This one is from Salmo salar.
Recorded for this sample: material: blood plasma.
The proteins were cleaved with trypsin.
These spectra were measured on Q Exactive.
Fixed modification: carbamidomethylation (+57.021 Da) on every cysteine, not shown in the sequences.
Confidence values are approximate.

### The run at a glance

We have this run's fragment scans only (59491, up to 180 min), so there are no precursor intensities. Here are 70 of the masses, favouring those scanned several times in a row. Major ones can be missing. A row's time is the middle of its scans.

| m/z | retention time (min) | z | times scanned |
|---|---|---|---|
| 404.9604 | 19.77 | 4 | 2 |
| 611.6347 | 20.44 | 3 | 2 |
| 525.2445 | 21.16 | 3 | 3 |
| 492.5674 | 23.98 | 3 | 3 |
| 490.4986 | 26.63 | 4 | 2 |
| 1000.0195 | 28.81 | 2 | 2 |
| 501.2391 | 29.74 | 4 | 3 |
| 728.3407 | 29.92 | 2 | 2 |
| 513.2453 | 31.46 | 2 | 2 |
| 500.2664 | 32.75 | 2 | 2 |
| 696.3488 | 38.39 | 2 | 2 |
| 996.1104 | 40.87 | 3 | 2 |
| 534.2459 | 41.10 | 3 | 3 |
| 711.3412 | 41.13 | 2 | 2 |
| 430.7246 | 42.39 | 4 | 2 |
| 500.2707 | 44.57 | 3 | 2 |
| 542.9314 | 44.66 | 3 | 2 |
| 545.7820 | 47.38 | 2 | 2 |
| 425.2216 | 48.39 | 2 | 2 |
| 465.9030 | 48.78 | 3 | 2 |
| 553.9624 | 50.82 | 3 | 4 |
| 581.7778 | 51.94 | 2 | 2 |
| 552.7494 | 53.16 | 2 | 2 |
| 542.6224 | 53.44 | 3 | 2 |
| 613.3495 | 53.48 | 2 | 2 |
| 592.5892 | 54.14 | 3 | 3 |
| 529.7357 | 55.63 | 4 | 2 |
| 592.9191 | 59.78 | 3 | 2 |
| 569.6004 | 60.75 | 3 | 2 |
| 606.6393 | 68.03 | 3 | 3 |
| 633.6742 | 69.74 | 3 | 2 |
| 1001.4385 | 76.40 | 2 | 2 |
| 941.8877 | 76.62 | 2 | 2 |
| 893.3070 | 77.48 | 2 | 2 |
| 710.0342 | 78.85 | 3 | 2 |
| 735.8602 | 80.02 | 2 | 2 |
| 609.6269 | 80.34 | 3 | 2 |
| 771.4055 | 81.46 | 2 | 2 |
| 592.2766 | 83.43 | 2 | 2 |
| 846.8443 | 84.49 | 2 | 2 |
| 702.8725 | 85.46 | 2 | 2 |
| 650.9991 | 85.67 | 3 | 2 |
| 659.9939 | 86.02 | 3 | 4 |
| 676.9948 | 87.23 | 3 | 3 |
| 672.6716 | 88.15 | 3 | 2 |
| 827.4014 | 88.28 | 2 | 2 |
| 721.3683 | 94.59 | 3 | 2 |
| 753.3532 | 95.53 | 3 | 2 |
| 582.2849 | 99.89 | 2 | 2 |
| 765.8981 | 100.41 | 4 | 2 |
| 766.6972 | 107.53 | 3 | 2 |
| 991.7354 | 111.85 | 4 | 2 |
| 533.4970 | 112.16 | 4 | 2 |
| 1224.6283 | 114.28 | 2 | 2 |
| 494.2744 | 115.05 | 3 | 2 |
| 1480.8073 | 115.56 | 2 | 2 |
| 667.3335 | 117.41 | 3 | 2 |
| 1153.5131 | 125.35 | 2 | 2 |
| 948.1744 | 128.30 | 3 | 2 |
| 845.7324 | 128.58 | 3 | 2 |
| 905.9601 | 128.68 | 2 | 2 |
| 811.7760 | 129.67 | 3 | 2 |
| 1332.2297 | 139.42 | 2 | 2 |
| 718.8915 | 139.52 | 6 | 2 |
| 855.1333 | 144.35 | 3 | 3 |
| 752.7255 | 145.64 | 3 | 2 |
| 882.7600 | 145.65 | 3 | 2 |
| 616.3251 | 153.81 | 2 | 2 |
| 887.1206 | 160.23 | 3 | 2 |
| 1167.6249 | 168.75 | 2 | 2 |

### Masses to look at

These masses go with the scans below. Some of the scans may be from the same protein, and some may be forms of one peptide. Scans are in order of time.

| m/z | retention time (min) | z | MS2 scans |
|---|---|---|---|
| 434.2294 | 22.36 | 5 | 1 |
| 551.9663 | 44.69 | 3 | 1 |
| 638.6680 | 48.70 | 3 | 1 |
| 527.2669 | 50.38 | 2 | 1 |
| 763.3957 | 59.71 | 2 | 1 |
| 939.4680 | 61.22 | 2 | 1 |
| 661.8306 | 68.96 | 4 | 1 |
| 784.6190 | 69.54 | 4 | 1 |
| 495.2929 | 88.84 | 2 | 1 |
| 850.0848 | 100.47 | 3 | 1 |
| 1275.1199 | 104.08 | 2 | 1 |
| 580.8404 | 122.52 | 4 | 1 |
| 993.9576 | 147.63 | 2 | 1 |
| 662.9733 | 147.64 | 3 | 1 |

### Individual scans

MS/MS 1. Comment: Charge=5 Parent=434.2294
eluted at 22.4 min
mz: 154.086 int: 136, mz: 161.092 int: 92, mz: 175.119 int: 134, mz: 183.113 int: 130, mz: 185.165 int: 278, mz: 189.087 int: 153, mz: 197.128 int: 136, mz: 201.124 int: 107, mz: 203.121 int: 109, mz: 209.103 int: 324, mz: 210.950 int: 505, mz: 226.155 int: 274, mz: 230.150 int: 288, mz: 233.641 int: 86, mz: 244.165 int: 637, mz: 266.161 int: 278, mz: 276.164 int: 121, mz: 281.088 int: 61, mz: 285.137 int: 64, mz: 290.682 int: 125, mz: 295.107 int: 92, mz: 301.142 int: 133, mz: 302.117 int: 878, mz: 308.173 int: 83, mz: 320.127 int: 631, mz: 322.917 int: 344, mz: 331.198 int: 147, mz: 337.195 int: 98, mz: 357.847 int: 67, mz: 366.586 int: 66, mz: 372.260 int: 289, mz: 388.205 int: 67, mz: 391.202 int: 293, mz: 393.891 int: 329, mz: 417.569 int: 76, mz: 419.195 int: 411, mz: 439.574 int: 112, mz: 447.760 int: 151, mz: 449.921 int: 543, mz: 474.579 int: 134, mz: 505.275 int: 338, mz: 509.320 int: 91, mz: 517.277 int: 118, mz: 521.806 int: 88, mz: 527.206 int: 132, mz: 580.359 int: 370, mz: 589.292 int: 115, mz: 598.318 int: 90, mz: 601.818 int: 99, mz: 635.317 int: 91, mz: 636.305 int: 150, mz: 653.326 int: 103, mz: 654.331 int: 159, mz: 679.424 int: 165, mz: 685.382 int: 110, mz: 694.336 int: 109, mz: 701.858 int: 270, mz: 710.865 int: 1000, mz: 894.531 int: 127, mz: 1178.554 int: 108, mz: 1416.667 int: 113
Fragment matches: y2 = 244.165, y3 = 372.260, y4 = 509.320, y5 = 580.359, y5(2+) = 290.682, y6 = 679.424, y8(2+) = 447.760, y9(2+) = 505.275, y13(2+) = 710.865, b2 = 189.087, b3 = 320.127, b4 = 419.195, y2-H2O = 226.155, y12-H2O(2+) = 653.326, y13-H2O(2+) = 701.858, b3-H2O = 302.117, a2 = 161.092, a4 = 391.202, internal VT-H2O = 183.113, internal VT = 201.124, internal AH = 209.103, internal TK = 230.150, internal HK = 266.161, internal VAH = 308.173, internal AHK = 337.195, internal PQGED = 527.206
Possible identities:
  TSMVVTKPQGEDSQVAHKPK (99%)
From: Inter-alpha-trypsin inhibitor heavy chain H3 isoform X1 (LOC106565161, A0A1S3L906)

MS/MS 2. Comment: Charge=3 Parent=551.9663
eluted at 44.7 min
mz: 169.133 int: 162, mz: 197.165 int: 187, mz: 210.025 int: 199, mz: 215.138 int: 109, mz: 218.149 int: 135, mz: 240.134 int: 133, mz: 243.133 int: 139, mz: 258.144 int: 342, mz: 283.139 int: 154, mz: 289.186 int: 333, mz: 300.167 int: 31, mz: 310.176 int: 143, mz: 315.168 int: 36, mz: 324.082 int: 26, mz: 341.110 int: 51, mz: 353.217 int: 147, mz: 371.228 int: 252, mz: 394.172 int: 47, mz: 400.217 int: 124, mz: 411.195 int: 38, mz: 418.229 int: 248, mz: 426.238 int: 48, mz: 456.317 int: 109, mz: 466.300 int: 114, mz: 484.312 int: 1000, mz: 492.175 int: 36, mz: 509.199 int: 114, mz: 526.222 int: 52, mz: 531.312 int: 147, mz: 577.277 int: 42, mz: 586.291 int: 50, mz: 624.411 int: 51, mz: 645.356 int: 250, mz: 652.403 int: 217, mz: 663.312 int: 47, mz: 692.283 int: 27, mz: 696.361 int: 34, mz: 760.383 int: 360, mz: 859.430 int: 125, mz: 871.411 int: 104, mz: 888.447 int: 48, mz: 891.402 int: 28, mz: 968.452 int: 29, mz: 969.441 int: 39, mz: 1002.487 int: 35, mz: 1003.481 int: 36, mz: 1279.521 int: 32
Fragment matches: y2 = 218.149, y3 = 289.186, y4 = 418.229, y5 = 531.312, y6 = 645.356, y7 = 760.383, y8 = 888.447, y9 = 1002.487, b2 = 258.144, b3 = 371.228, b4 = 484.312, b6 = 652.403, y4-H2O = 400.217, y8-NH3 = 871.411, y11-NH3(2+) = 577.277, b2-H2O = 240.134, b3-H2O = 353.217, b4-H2O = 466.300, a4 = 456.317, a6 = 624.411, internal EL-CO = 215.138, internal EL = 243.133, internal PAN = 283.139, internal PANQ = 411.195, internal PANQD = 526.222, y9 isotope = 1003.481
Possible identities:
  KELLPANQDNLEAAK (99%)
From: Inter-alpha-trypsin inhibitor heavy chain H3 isoform X1 (LOC106565161, A0A1S3L906)

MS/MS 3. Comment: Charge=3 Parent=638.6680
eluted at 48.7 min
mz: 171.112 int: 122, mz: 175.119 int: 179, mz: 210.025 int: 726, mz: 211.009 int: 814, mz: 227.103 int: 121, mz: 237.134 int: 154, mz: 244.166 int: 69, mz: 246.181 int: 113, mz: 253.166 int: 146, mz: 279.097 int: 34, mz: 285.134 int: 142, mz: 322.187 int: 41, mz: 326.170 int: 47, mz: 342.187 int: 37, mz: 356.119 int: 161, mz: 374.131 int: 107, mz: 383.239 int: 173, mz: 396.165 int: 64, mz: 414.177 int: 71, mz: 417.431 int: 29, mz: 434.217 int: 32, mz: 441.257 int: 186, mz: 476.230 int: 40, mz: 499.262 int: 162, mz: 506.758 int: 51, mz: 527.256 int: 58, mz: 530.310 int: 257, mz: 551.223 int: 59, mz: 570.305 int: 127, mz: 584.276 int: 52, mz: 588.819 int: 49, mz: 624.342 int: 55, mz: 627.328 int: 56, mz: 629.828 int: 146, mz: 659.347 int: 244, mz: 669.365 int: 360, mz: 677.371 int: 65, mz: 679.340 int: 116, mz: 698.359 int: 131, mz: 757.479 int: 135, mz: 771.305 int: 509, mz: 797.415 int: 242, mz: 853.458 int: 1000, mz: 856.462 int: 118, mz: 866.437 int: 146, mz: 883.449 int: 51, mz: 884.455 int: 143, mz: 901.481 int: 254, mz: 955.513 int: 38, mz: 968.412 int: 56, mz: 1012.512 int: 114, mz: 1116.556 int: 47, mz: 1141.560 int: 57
Fragment matches: y2 = 246.181, y3 = 383.239, y4 = 530.310, y5 = 659.347, y7 = 901.481, y9 = 1116.556, b2 = 171.112, b4 = 441.257, b6 = 669.365, b7 = 797.415, b8 = 884.455, b9 = 1012.512, b9(2+) = 506.758, b10 = 1141.560, b8-H2O = 866.437, b8-NH3(2+) = 434.217, a8 = 856.462, internal ANR = 342.187, internal EFH-H2O = 396.165, internal EFH = 414.177, internal NRID = 499.262, internal IEFH = 527.256
Possible identities:
  VANRIDQSQEIEFHVK at M+1 (99%)
From: Inter-alpha-trypsin inhibitor heavy chain H3 isoform X1 (LOC106565161, A0A1S3L906)

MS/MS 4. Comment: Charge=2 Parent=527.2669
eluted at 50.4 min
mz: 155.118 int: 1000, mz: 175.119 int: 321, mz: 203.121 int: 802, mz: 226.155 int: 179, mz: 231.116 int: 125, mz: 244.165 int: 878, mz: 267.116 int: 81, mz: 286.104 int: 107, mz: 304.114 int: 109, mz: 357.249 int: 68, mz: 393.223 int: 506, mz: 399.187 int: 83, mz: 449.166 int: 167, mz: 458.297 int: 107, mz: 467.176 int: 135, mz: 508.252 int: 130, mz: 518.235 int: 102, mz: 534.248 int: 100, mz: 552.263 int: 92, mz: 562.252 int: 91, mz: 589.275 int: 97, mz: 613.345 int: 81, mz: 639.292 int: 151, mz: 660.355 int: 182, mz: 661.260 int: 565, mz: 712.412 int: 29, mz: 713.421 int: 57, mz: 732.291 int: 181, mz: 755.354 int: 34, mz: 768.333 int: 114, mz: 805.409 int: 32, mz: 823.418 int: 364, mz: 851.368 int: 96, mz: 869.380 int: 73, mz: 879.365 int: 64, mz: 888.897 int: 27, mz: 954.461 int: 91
Fragment matches: y2 = 244.165, y3 = 357.249, y4 = 458.297, y6 = 660.355, y7 = 823.418, y8 = 954.461, b2 = 231.116, y2-H2O = 226.155, y7-H2O = 805.409, a2 = 203.121, internal SDT-H2O = 286.104, internal SDT = 304.114, internal YSDT = 467.176
Possible identities:
  VMYSDTLPK (99%)
From: Inter-alpha-trypsin inhibitor heavy chain H3 isoform X1 (LOC106565161, A0A1S3L906)

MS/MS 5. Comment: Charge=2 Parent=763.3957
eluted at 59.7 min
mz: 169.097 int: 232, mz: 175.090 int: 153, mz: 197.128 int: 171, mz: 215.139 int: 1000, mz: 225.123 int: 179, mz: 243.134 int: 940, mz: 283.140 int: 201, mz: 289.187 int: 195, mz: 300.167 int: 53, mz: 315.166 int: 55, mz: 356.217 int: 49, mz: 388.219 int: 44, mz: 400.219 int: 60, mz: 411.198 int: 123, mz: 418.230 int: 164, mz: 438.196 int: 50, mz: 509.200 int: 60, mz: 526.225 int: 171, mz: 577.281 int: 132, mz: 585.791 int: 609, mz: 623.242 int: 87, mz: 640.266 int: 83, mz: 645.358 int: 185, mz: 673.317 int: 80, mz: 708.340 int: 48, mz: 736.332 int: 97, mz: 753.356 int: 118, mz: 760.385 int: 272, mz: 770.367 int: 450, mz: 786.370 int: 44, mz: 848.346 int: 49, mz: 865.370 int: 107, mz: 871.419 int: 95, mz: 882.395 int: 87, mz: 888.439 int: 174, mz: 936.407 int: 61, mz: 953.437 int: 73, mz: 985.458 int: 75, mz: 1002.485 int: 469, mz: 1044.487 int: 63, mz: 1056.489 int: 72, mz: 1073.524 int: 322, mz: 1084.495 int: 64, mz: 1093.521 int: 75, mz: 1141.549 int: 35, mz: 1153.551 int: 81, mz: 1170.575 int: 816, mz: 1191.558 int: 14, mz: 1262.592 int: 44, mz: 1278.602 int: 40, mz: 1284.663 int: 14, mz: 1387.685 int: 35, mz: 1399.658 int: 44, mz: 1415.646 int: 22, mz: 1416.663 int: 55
Against scan 2, the neutral mass is about 128.10 Da lighter. Recurring here: scan 2's y3, y4, y6, y7, y8 and y9. Moved by the same mass: scan 2's b3 to 243.134 (b2 here), b4 to 356.217 (b3 here).
Fragment matches: y3 = 289.187, y4 = 418.230, y6 = 645.358, y7 = 760.385, y8 = 888.439, y9 = 1002.485, y10 = 1073.524, y11 = 1170.575, y11(2+) = 585.791, b2 = 243.134, b3 = 356.217, y4-H2O = 400.219, y8-NH3 = 871.419, y9-NH3 = 985.458, y10-NH3 = 1056.489, y11-NH3 = 1153.551, y11-NH3(2+) = 577.281, b2-H2O = 225.123, a2 = 215.139, internal PA = 169.097, internal PAN = 283.140, internal PANQ = 411.198, internal PANQD = 526.225, internal PANQDN = 640.266
Possible identities:
  ELLPANQDNLEAAK (99%)
From: Inter-alpha-trypsin inhibitor heavy chain H3 isoform X1 (LOC106565161, A0A1S3L906)

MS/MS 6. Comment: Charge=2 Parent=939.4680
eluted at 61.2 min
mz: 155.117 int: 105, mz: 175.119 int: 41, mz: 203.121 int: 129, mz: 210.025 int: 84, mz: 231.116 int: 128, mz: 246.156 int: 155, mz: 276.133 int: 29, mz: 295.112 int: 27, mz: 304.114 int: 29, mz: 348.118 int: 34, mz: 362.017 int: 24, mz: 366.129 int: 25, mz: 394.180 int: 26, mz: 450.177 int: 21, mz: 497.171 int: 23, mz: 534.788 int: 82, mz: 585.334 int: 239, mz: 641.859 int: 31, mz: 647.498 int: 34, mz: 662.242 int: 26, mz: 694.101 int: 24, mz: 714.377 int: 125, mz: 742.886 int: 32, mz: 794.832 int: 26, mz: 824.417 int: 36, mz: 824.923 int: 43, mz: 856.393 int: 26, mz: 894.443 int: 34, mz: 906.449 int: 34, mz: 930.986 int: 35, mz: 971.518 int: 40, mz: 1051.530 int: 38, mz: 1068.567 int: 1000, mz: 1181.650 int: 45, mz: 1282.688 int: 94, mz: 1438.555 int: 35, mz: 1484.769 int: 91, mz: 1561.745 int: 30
Relative to scan 4, this peptide measures about 824.40 Da heavier. Shared peaks include that scan's b2. Moved by the same mass: that scan's y2 to 1068.567 (y9 here), y3 to 1181.650 (y10 here), y4 to 1282.688 (y11 here), y6 to 1484.769 (y13 here).
Fragment matches: y1 = 175.119, y2 = 246.156, y5 = 585.334, y6 = 714.377, y8 = 971.518, y9 = 1068.567, y9(2+) = 534.788, y10 = 1181.650, y11 = 1282.688, y11(2+) = 641.859, y13 = 1484.769, y13(2+) = 742.886, y14(2+) = 824.417, b2 = 231.116, b3 = 394.180, y9-NH3 = 1051.530, a2 = 203.121, internal MY = 295.112, internal SDT = 304.114, internal YSD-H2O = 348.118, internal YSD = 366.129, internal MYSD = 497.171, y14(2+) isotope = 824.923
Possible identities:
  VMYSDTLPKEEPIEAR (99%)
From: Inter-alpha-trypsin inhibitor heavy chain H3 isoform X1 (LOC106565161, A0A1S3L906)

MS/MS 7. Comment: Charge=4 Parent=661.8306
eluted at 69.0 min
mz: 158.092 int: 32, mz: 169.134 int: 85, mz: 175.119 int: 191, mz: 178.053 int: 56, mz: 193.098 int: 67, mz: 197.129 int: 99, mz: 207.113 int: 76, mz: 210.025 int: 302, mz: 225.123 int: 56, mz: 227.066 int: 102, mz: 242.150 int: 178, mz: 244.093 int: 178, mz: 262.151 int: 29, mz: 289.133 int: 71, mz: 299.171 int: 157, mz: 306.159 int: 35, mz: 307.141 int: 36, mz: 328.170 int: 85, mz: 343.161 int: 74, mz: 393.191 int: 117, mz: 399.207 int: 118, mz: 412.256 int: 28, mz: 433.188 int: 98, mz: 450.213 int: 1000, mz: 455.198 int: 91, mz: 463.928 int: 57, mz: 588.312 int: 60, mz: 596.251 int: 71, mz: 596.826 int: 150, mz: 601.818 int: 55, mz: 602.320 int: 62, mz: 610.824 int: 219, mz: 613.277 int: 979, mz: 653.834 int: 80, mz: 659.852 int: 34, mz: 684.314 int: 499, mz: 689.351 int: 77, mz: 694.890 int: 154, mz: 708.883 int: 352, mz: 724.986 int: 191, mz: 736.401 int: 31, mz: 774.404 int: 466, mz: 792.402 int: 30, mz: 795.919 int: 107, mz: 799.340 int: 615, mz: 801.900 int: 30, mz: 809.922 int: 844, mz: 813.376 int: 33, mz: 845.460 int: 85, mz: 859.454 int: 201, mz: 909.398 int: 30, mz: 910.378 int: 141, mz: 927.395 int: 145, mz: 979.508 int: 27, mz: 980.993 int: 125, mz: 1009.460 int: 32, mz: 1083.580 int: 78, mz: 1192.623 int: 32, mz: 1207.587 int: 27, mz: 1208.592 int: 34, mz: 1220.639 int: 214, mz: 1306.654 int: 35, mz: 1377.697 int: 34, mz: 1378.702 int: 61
Fragment matches: y1 = 175.119, y2 = 306.159, y3 = 393.191, y4 = 450.213, y5 = 613.277, y5(2+) = 307.141, y6 = 684.314, y7 = 799.340, y8 = 927.395, b2 = 242.150, b3 = 299.171, b4 = 412.256, b10 = 1083.580, b11 = 1220.639, b11(2+) = 610.824, b13(2+) = 708.883, b14(2+) = 774.404, b15(2+) = 809.922, b16(2+) = 859.454, b18(2+) = 980.993, y1-NH3 = 158.092, y2-NH3 = 289.133, y4-NH3 = 433.188, y5-NH3 = 596.251, y8-NH3 = 910.378, y8-H2O(2+) = 455.198, b2-NH3 = 225.123, b11-H2O(2+) = 601.818, internal PV-CO = 169.134, internal PV = 197.129, internal DQ = 244.093, internal PVM = 328.170, internal DQV = 343.161, internal PVMA = 399.207, b11-H2O(2+) isotope = 602.320
Possible identities:
  LQGLKDQVNSHPVMAVQDAYGSMR (99%)
From: a variant or close relative of Inter-alpha-trypsin inhibitor heavy chain H3 isoform X1 (LOC106565161, A0A1S3L906)

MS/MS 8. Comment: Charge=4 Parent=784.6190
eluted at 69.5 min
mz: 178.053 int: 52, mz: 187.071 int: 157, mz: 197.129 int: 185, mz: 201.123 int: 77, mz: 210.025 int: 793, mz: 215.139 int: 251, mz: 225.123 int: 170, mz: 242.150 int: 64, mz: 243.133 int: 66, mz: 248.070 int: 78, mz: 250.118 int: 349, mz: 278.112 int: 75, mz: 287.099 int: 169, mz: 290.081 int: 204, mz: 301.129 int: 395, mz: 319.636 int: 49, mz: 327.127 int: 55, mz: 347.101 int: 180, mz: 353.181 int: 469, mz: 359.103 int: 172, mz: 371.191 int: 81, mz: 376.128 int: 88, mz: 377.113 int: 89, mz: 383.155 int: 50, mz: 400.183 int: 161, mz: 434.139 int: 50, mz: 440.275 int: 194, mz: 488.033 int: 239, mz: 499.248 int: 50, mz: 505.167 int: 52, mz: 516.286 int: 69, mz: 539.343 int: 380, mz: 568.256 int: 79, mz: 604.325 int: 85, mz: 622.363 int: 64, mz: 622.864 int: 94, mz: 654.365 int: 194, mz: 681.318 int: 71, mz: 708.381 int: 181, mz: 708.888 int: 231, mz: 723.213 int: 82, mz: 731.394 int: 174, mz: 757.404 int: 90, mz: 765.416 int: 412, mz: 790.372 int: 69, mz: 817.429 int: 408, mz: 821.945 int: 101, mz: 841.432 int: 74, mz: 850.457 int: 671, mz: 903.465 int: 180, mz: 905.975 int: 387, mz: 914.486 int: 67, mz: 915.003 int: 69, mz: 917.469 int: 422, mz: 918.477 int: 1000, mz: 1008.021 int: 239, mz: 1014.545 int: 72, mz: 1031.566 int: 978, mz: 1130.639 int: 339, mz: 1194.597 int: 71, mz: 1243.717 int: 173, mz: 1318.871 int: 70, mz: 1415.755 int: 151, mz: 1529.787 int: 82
Fragment matches: y3 = 440.275, y4 = 539.343, y5 = 654.365, y6 = 817.429, y7 = 918.477, y8 = 1031.566, y8(2+) = 516.286, y9 = 1130.639, y10 = 1243.717, y10(2+) = 622.363, y12 = 1415.755, y12(2+) = 708.381, y13 = 1529.787, y13(2+) = 765.416, y14(2+) = 821.945, y15(2+) = 850.457, y16(2+) = 914.486, b2 = 243.133, b3 = 371.191, y8-NH3 = 1014.545, y16-NH3(2+) = 905.975, b2-H2O = 225.123, b3-H2O = 353.181, a2 = 215.139, internal GE = 187.071, internal LQ = 242.150, internal SC = 248.070, internal NGD = 287.099, internal CE = 290.081, internal CGE = 347.101, internal CES-H2O = 359.103, internal SQC = 376.128, internal CES = 377.113, internal LNGD = 400.183, internal SQCE = 505.167, y10(2+) isotope = 622.864, y12(2+) isotope = 708.888
Possible identities:
  ELQSQCESCGEQGLNGDLVITYDVHRK (99%)
From: Inter-alpha-trypsin inhibitor heavy chain H3 isoform X1 (LOC106565161, A0A1S3L906)

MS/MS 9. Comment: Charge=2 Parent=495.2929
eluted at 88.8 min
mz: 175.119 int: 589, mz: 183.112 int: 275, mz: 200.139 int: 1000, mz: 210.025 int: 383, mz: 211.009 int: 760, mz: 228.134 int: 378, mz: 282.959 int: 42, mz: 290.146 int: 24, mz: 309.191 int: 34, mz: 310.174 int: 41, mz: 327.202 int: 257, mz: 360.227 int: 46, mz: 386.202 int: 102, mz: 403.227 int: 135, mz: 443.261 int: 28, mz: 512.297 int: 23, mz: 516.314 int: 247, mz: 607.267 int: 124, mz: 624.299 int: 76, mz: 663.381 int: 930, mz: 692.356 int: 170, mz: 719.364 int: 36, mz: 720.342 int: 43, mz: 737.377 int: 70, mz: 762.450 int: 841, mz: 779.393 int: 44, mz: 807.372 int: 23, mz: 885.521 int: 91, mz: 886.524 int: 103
Fragment matches: y1 = 175.119, y2 = 290.146, y3 = 403.227, y4 = 516.314, y5 = 663.381, y6 = 762.450, b2 = 228.134, b3 = 327.202, y3-NH3 = 386.202, b3-H2O = 309.191, b3-NH3 = 310.174, a2 = 200.139, internal LVF = 360.227
Possible identities:
  NLVFIIDR (99%)
From: Inter-alpha-trypsin inhibitor heavy chain H3 isoform X1 (LOC106565161, A0A1S3L906)

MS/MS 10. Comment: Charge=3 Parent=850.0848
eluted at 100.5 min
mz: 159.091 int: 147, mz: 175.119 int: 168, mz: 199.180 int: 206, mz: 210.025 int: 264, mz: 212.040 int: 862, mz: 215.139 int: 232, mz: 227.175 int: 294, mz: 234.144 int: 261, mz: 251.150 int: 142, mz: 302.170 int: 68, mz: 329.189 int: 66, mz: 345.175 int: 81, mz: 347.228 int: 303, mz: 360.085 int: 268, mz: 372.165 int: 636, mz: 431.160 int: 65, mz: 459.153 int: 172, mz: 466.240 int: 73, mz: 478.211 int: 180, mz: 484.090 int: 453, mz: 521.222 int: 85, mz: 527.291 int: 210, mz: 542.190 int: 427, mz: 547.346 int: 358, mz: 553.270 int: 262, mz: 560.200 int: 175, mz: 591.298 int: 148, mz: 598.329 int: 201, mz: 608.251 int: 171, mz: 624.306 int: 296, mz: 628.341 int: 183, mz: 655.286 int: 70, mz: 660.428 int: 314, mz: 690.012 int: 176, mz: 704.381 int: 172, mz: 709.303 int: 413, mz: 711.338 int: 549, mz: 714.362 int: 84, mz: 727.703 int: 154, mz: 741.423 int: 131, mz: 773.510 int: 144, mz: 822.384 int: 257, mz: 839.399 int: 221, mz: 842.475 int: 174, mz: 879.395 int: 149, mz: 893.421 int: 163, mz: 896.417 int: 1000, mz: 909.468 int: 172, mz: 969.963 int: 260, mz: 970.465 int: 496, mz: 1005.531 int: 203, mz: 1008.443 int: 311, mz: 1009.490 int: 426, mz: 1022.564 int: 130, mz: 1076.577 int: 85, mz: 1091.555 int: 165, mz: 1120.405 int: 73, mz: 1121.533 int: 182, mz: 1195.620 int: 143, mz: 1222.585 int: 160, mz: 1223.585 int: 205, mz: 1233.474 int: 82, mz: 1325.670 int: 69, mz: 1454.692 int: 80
Fragment matches: y1 = 175.119, y4 = 466.240, y5 = 553.270, y6 = 624.306, y7 = 711.338, y8 = 839.399, y9 = 896.417, y10 = 1009.490, b2 = 227.175, b8 = 909.468, y9-NH3 = 879.395, b9-NH3 = 1005.531, b10-H2O = 1091.555, b11-NH3 = 1223.585, a2 = 199.180
Possible identities:
  LLLDPNNELSMNGQLGQSASAGYR (90%)
From: Inter-alpha-trypsin inhibitor heavy chain H3 isoform X1 (LOC106565161, A0A1S3L906)
Probably co-isolated: CSEVTLDAITSDDSGK (2+), giving y5 = 521.222, y6 = 608.251, y8 = 822.384, y9 = 893.421, y10 = 1008.443, y11 = 1121.533

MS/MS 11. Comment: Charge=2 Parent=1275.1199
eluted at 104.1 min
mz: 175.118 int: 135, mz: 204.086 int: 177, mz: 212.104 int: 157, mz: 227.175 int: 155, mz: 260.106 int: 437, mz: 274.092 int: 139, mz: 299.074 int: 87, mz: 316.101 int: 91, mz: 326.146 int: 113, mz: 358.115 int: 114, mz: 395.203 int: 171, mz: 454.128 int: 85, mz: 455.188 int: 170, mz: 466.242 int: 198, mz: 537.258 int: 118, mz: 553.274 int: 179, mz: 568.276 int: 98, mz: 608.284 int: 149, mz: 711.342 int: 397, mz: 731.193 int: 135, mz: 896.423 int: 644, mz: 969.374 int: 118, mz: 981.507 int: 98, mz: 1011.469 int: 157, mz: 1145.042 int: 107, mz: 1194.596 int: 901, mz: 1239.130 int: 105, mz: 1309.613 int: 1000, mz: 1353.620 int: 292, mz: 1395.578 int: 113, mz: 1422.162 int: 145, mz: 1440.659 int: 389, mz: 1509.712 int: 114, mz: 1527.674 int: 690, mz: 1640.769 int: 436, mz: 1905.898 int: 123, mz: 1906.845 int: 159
Against scan 10, this peptide measures about 0.99 Da heavier. Shared peaks include scan 10's b2, y1, y4, y5, y7 and y9.
Fragment matches: y1 = 175.118, y3 = 395.203, y4 = 466.242, y5 = 553.274, y7 = 711.342, y9 = 896.423, y12 = 1194.596, y13 = 1309.613, y14 = 1440.659, y15 = 1527.674, y16 = 1640.769, b2 = 227.175, internal PN = 212.104, internal PNN = 326.146, internal PNNE = 455.188, internal PNNEL = 568.276
Possible identities:
  LLLDPNNELSMN[Deamidated]GQLGQSASAGYR (99%)
From: Inter-alpha-trypsin inhibitor heavy chain H3 isoform X1 (LOC106565161, A0A1S3L906)

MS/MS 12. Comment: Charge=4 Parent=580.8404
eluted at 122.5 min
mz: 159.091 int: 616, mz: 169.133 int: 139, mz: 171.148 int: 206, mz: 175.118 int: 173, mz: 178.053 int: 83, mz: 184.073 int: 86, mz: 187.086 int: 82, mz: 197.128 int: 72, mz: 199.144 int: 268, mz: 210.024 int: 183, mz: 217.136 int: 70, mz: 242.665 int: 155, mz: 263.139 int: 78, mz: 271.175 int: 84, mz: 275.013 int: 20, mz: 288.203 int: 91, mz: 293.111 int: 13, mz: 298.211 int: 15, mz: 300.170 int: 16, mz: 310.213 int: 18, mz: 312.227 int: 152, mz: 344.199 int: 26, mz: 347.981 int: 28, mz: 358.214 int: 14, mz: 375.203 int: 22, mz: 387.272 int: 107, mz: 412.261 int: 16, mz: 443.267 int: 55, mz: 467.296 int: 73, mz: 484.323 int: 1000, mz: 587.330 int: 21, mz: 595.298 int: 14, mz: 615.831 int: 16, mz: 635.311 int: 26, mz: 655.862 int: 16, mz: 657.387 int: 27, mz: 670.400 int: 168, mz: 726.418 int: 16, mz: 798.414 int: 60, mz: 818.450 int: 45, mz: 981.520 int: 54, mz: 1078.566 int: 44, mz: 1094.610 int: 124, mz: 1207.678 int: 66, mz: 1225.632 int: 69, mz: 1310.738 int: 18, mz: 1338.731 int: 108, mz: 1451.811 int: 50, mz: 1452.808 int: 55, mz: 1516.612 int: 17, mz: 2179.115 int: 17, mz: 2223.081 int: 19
Fragment matches: y1 = 175.118, y2 = 288.203, y3 = 387.272, y4 = 484.323, y4(2+) = 242.665, y5 = 670.400, b2 = 199.144, b3 = 312.227, b4 = 443.267, y2-NH3 = 271.175, y4-NH3 = 467.296, a2 = 171.148, internal PV-CO = 169.133, internal PV = 197.128, internal LW = 300.170, internal PVL = 310.213, internal VIM = 344.199, internal IML = 358.214, immonium W = 159.091
Possible identities:
  VVIMLYKRN[Deamidated]GITFLWPVLR at M+1 (90%)
From: Inter-alpha-trypsin inhibitor heavy chain H3 isoform X1 (LOC106565161, A0A1S3L906)

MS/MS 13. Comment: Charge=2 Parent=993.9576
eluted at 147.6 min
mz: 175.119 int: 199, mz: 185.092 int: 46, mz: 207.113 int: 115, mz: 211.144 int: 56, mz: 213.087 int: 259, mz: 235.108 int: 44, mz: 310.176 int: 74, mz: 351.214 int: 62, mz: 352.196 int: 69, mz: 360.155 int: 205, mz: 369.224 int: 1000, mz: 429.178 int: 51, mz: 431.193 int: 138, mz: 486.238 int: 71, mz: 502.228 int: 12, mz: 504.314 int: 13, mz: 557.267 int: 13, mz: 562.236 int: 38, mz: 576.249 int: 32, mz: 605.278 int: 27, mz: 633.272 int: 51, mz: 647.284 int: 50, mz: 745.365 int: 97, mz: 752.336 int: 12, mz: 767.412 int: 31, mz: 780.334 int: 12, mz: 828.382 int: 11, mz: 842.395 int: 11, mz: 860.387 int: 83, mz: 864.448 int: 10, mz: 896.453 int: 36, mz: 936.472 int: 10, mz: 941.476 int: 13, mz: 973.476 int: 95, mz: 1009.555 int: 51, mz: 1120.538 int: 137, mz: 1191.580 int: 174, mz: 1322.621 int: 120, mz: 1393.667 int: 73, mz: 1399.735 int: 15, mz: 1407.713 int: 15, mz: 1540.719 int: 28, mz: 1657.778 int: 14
Fragment matches: y1 = 175.119, y3 = 369.224, y6 = 745.365, y7 = 860.387, y8 = 973.476, y9 = 1120.538, y10 = 1191.580, y11 = 1322.621, y12 = 1393.667, y13 = 1540.719, y14(2+) = 828.382, b2 = 235.108, y3-H2O = 351.214, y3-NH3 = 352.196, b4-H2O = 429.178, b5-H2O = 576.249, b6-H2O = 647.284, a2 = 207.113, internal PD-CO = 185.092, internal PD = 213.087, internal FPD = 360.155, internal PDFA = 431.193, internal PDFAM = 562.236, internal PDFAMA = 633.272
Possible identities:
  SFPDFAMAFLDFNDPPR (99%)
From: Inter-alpha-trypsin inhibitor heavy chain H3 isoform X1 (LOC106565161, A0A1S3L906)

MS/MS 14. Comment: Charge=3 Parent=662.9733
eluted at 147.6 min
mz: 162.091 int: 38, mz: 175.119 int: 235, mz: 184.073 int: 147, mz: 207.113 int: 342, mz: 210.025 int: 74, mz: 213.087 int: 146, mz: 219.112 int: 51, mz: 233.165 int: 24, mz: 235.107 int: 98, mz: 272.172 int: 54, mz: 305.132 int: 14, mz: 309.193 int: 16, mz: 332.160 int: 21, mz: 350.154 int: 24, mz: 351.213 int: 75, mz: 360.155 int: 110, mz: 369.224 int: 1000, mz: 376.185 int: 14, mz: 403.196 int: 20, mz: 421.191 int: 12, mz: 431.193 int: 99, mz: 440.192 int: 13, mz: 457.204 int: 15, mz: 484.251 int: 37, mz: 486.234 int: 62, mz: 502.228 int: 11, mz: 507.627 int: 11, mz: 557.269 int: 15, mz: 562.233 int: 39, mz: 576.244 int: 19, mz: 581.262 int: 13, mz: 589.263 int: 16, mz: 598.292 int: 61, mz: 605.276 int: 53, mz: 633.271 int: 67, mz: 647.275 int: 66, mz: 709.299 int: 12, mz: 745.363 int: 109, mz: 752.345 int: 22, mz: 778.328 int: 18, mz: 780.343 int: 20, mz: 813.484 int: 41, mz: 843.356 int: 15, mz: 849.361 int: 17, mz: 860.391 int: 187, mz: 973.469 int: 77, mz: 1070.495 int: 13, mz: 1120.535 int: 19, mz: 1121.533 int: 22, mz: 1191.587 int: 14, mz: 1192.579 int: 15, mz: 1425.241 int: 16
Same neutral mass as scan 13, at another charge and at about the same time. The peaks in common include that scan's b2, y1, y3, y6, y7, y8, y9 and y10.
Fragment matches: y1 = 175.119, y2 = 272.172, y3 = 369.224, y4 = 484.251, y5 = 598.292, y6 = 745.363, y7 = 860.391, y8 = 973.469, y9 = 1120.535, y10 = 1191.587, b2 = 235.107, b3 = 332.160, y3-H2O = 351.213, y5-NH3 = 581.262, y7-NH3 = 843.356, b5-H2O = 576.244, b6-H2O = 647.275, b7-H2O = 778.328, b8-H2O = 849.361, a2 = 207.113, internal PD = 213.087, internal FA = 219.112, internal FAM = 350.154, internal FPD = 360.155, internal FLD = 376.185, internal FAMA = 421.191, internal PDFA = 431.193, internal PDFAM = 562.233, internal PDFAMA = 633.271, y9 isotope = 1121.533
Possible identities:
  SFPDFAMAFLDFNDPPR (99%)
From: Inter-alpha-trypsin inhibitor heavy chain H3 isoform X1 (LOC106565161, A0A1S3L906)

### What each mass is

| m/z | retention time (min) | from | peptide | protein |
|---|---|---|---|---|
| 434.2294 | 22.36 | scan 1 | TSMVVTKPQGEDSQVAHKPK | Inter-alpha-trypsin inhibitor heavy chain H3 isoform X1 (A0A1S3L906) |
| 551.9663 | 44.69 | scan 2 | KELLPANQDNLEAAK | Inter-alpha-trypsin inhibitor heavy chain H3 isoform X1 (A0A1S3L906) |
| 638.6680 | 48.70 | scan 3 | VANRIDQSQEIEFHVK at M+1 | Inter-alpha-trypsin inhibitor heavy chain H3 isoform X1 (A0A1S3L906) |
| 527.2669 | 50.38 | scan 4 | VMYSDTLPK | Inter-alpha-trypsin inhibitor heavy chain H3 isoform X1 (A0A1S3L906) |
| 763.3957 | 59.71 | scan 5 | ELLPANQDNLEAAK | Inter-alpha-trypsin inhibitor heavy chain H3 isoform X1 (A0A1S3L906) |
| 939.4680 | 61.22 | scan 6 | VMYSDTLPKEEPIEAR | Inter-alpha-trypsin inhibitor heavy chain H3 isoform X1 (A0A1S3L906) |
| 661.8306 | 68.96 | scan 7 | LQGLKDQVNSHPVMAVQDAYGSMR | a variant or close relative of Inter-alpha-trypsin inhibitor heavy chain H3 isoform X1 (A0A1S3L906) |
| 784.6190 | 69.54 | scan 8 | ELQSQCESCGEQGLNGDLVITYDVHRK | Inter-alpha-trypsin inhibitor heavy chain H3 isoform X1 (A0A1S3L906) |
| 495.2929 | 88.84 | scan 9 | NLVFIIDR | Inter-alpha-trypsin inhibitor heavy chain H3 isoform X1 (A0A1S3L906) |
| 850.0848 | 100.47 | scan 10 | LLLDPNNELSMNGQLGQSASAGYR | Inter-alpha-trypsin inhibitor heavy chain H3 isoform X1 (A0A1S3L906) |
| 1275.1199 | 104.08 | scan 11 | LLLDPNNELSMN[Deamidated]GQLGQSASAGYR | Inter-alpha-trypsin inhibitor heavy chain H3 isoform X1 (A0A1S3L906) |
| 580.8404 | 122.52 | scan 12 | VVIMLYKRN[Deamidated]GITFLWPVLR at M+1 | Inter-alpha-trypsin inhibitor heavy chain H3 isoform X1 (A0A1S3L906) |
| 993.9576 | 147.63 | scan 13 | SFPDFAMAFLDFNDPPR | Inter-alpha-trypsin inhibitor heavy chain H3 isoform X1 (A0A1S3L906) |
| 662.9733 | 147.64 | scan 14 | SFPDFAMAFLDFNDPPR | Inter-alpha-trypsin inhibitor heavy chain H3 isoform X1 (A0A1S3L906) |

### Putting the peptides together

- Scans 1, 2, 3, 4, 5, 6, 7, 8, 9, 10, 11, 12, 13 and 14: 12 peptides of Inter-alpha-trypsin inhibitor heavy chain H3 isoform X1 (LOC106565161, A0A1S3L906) or of its close relatives.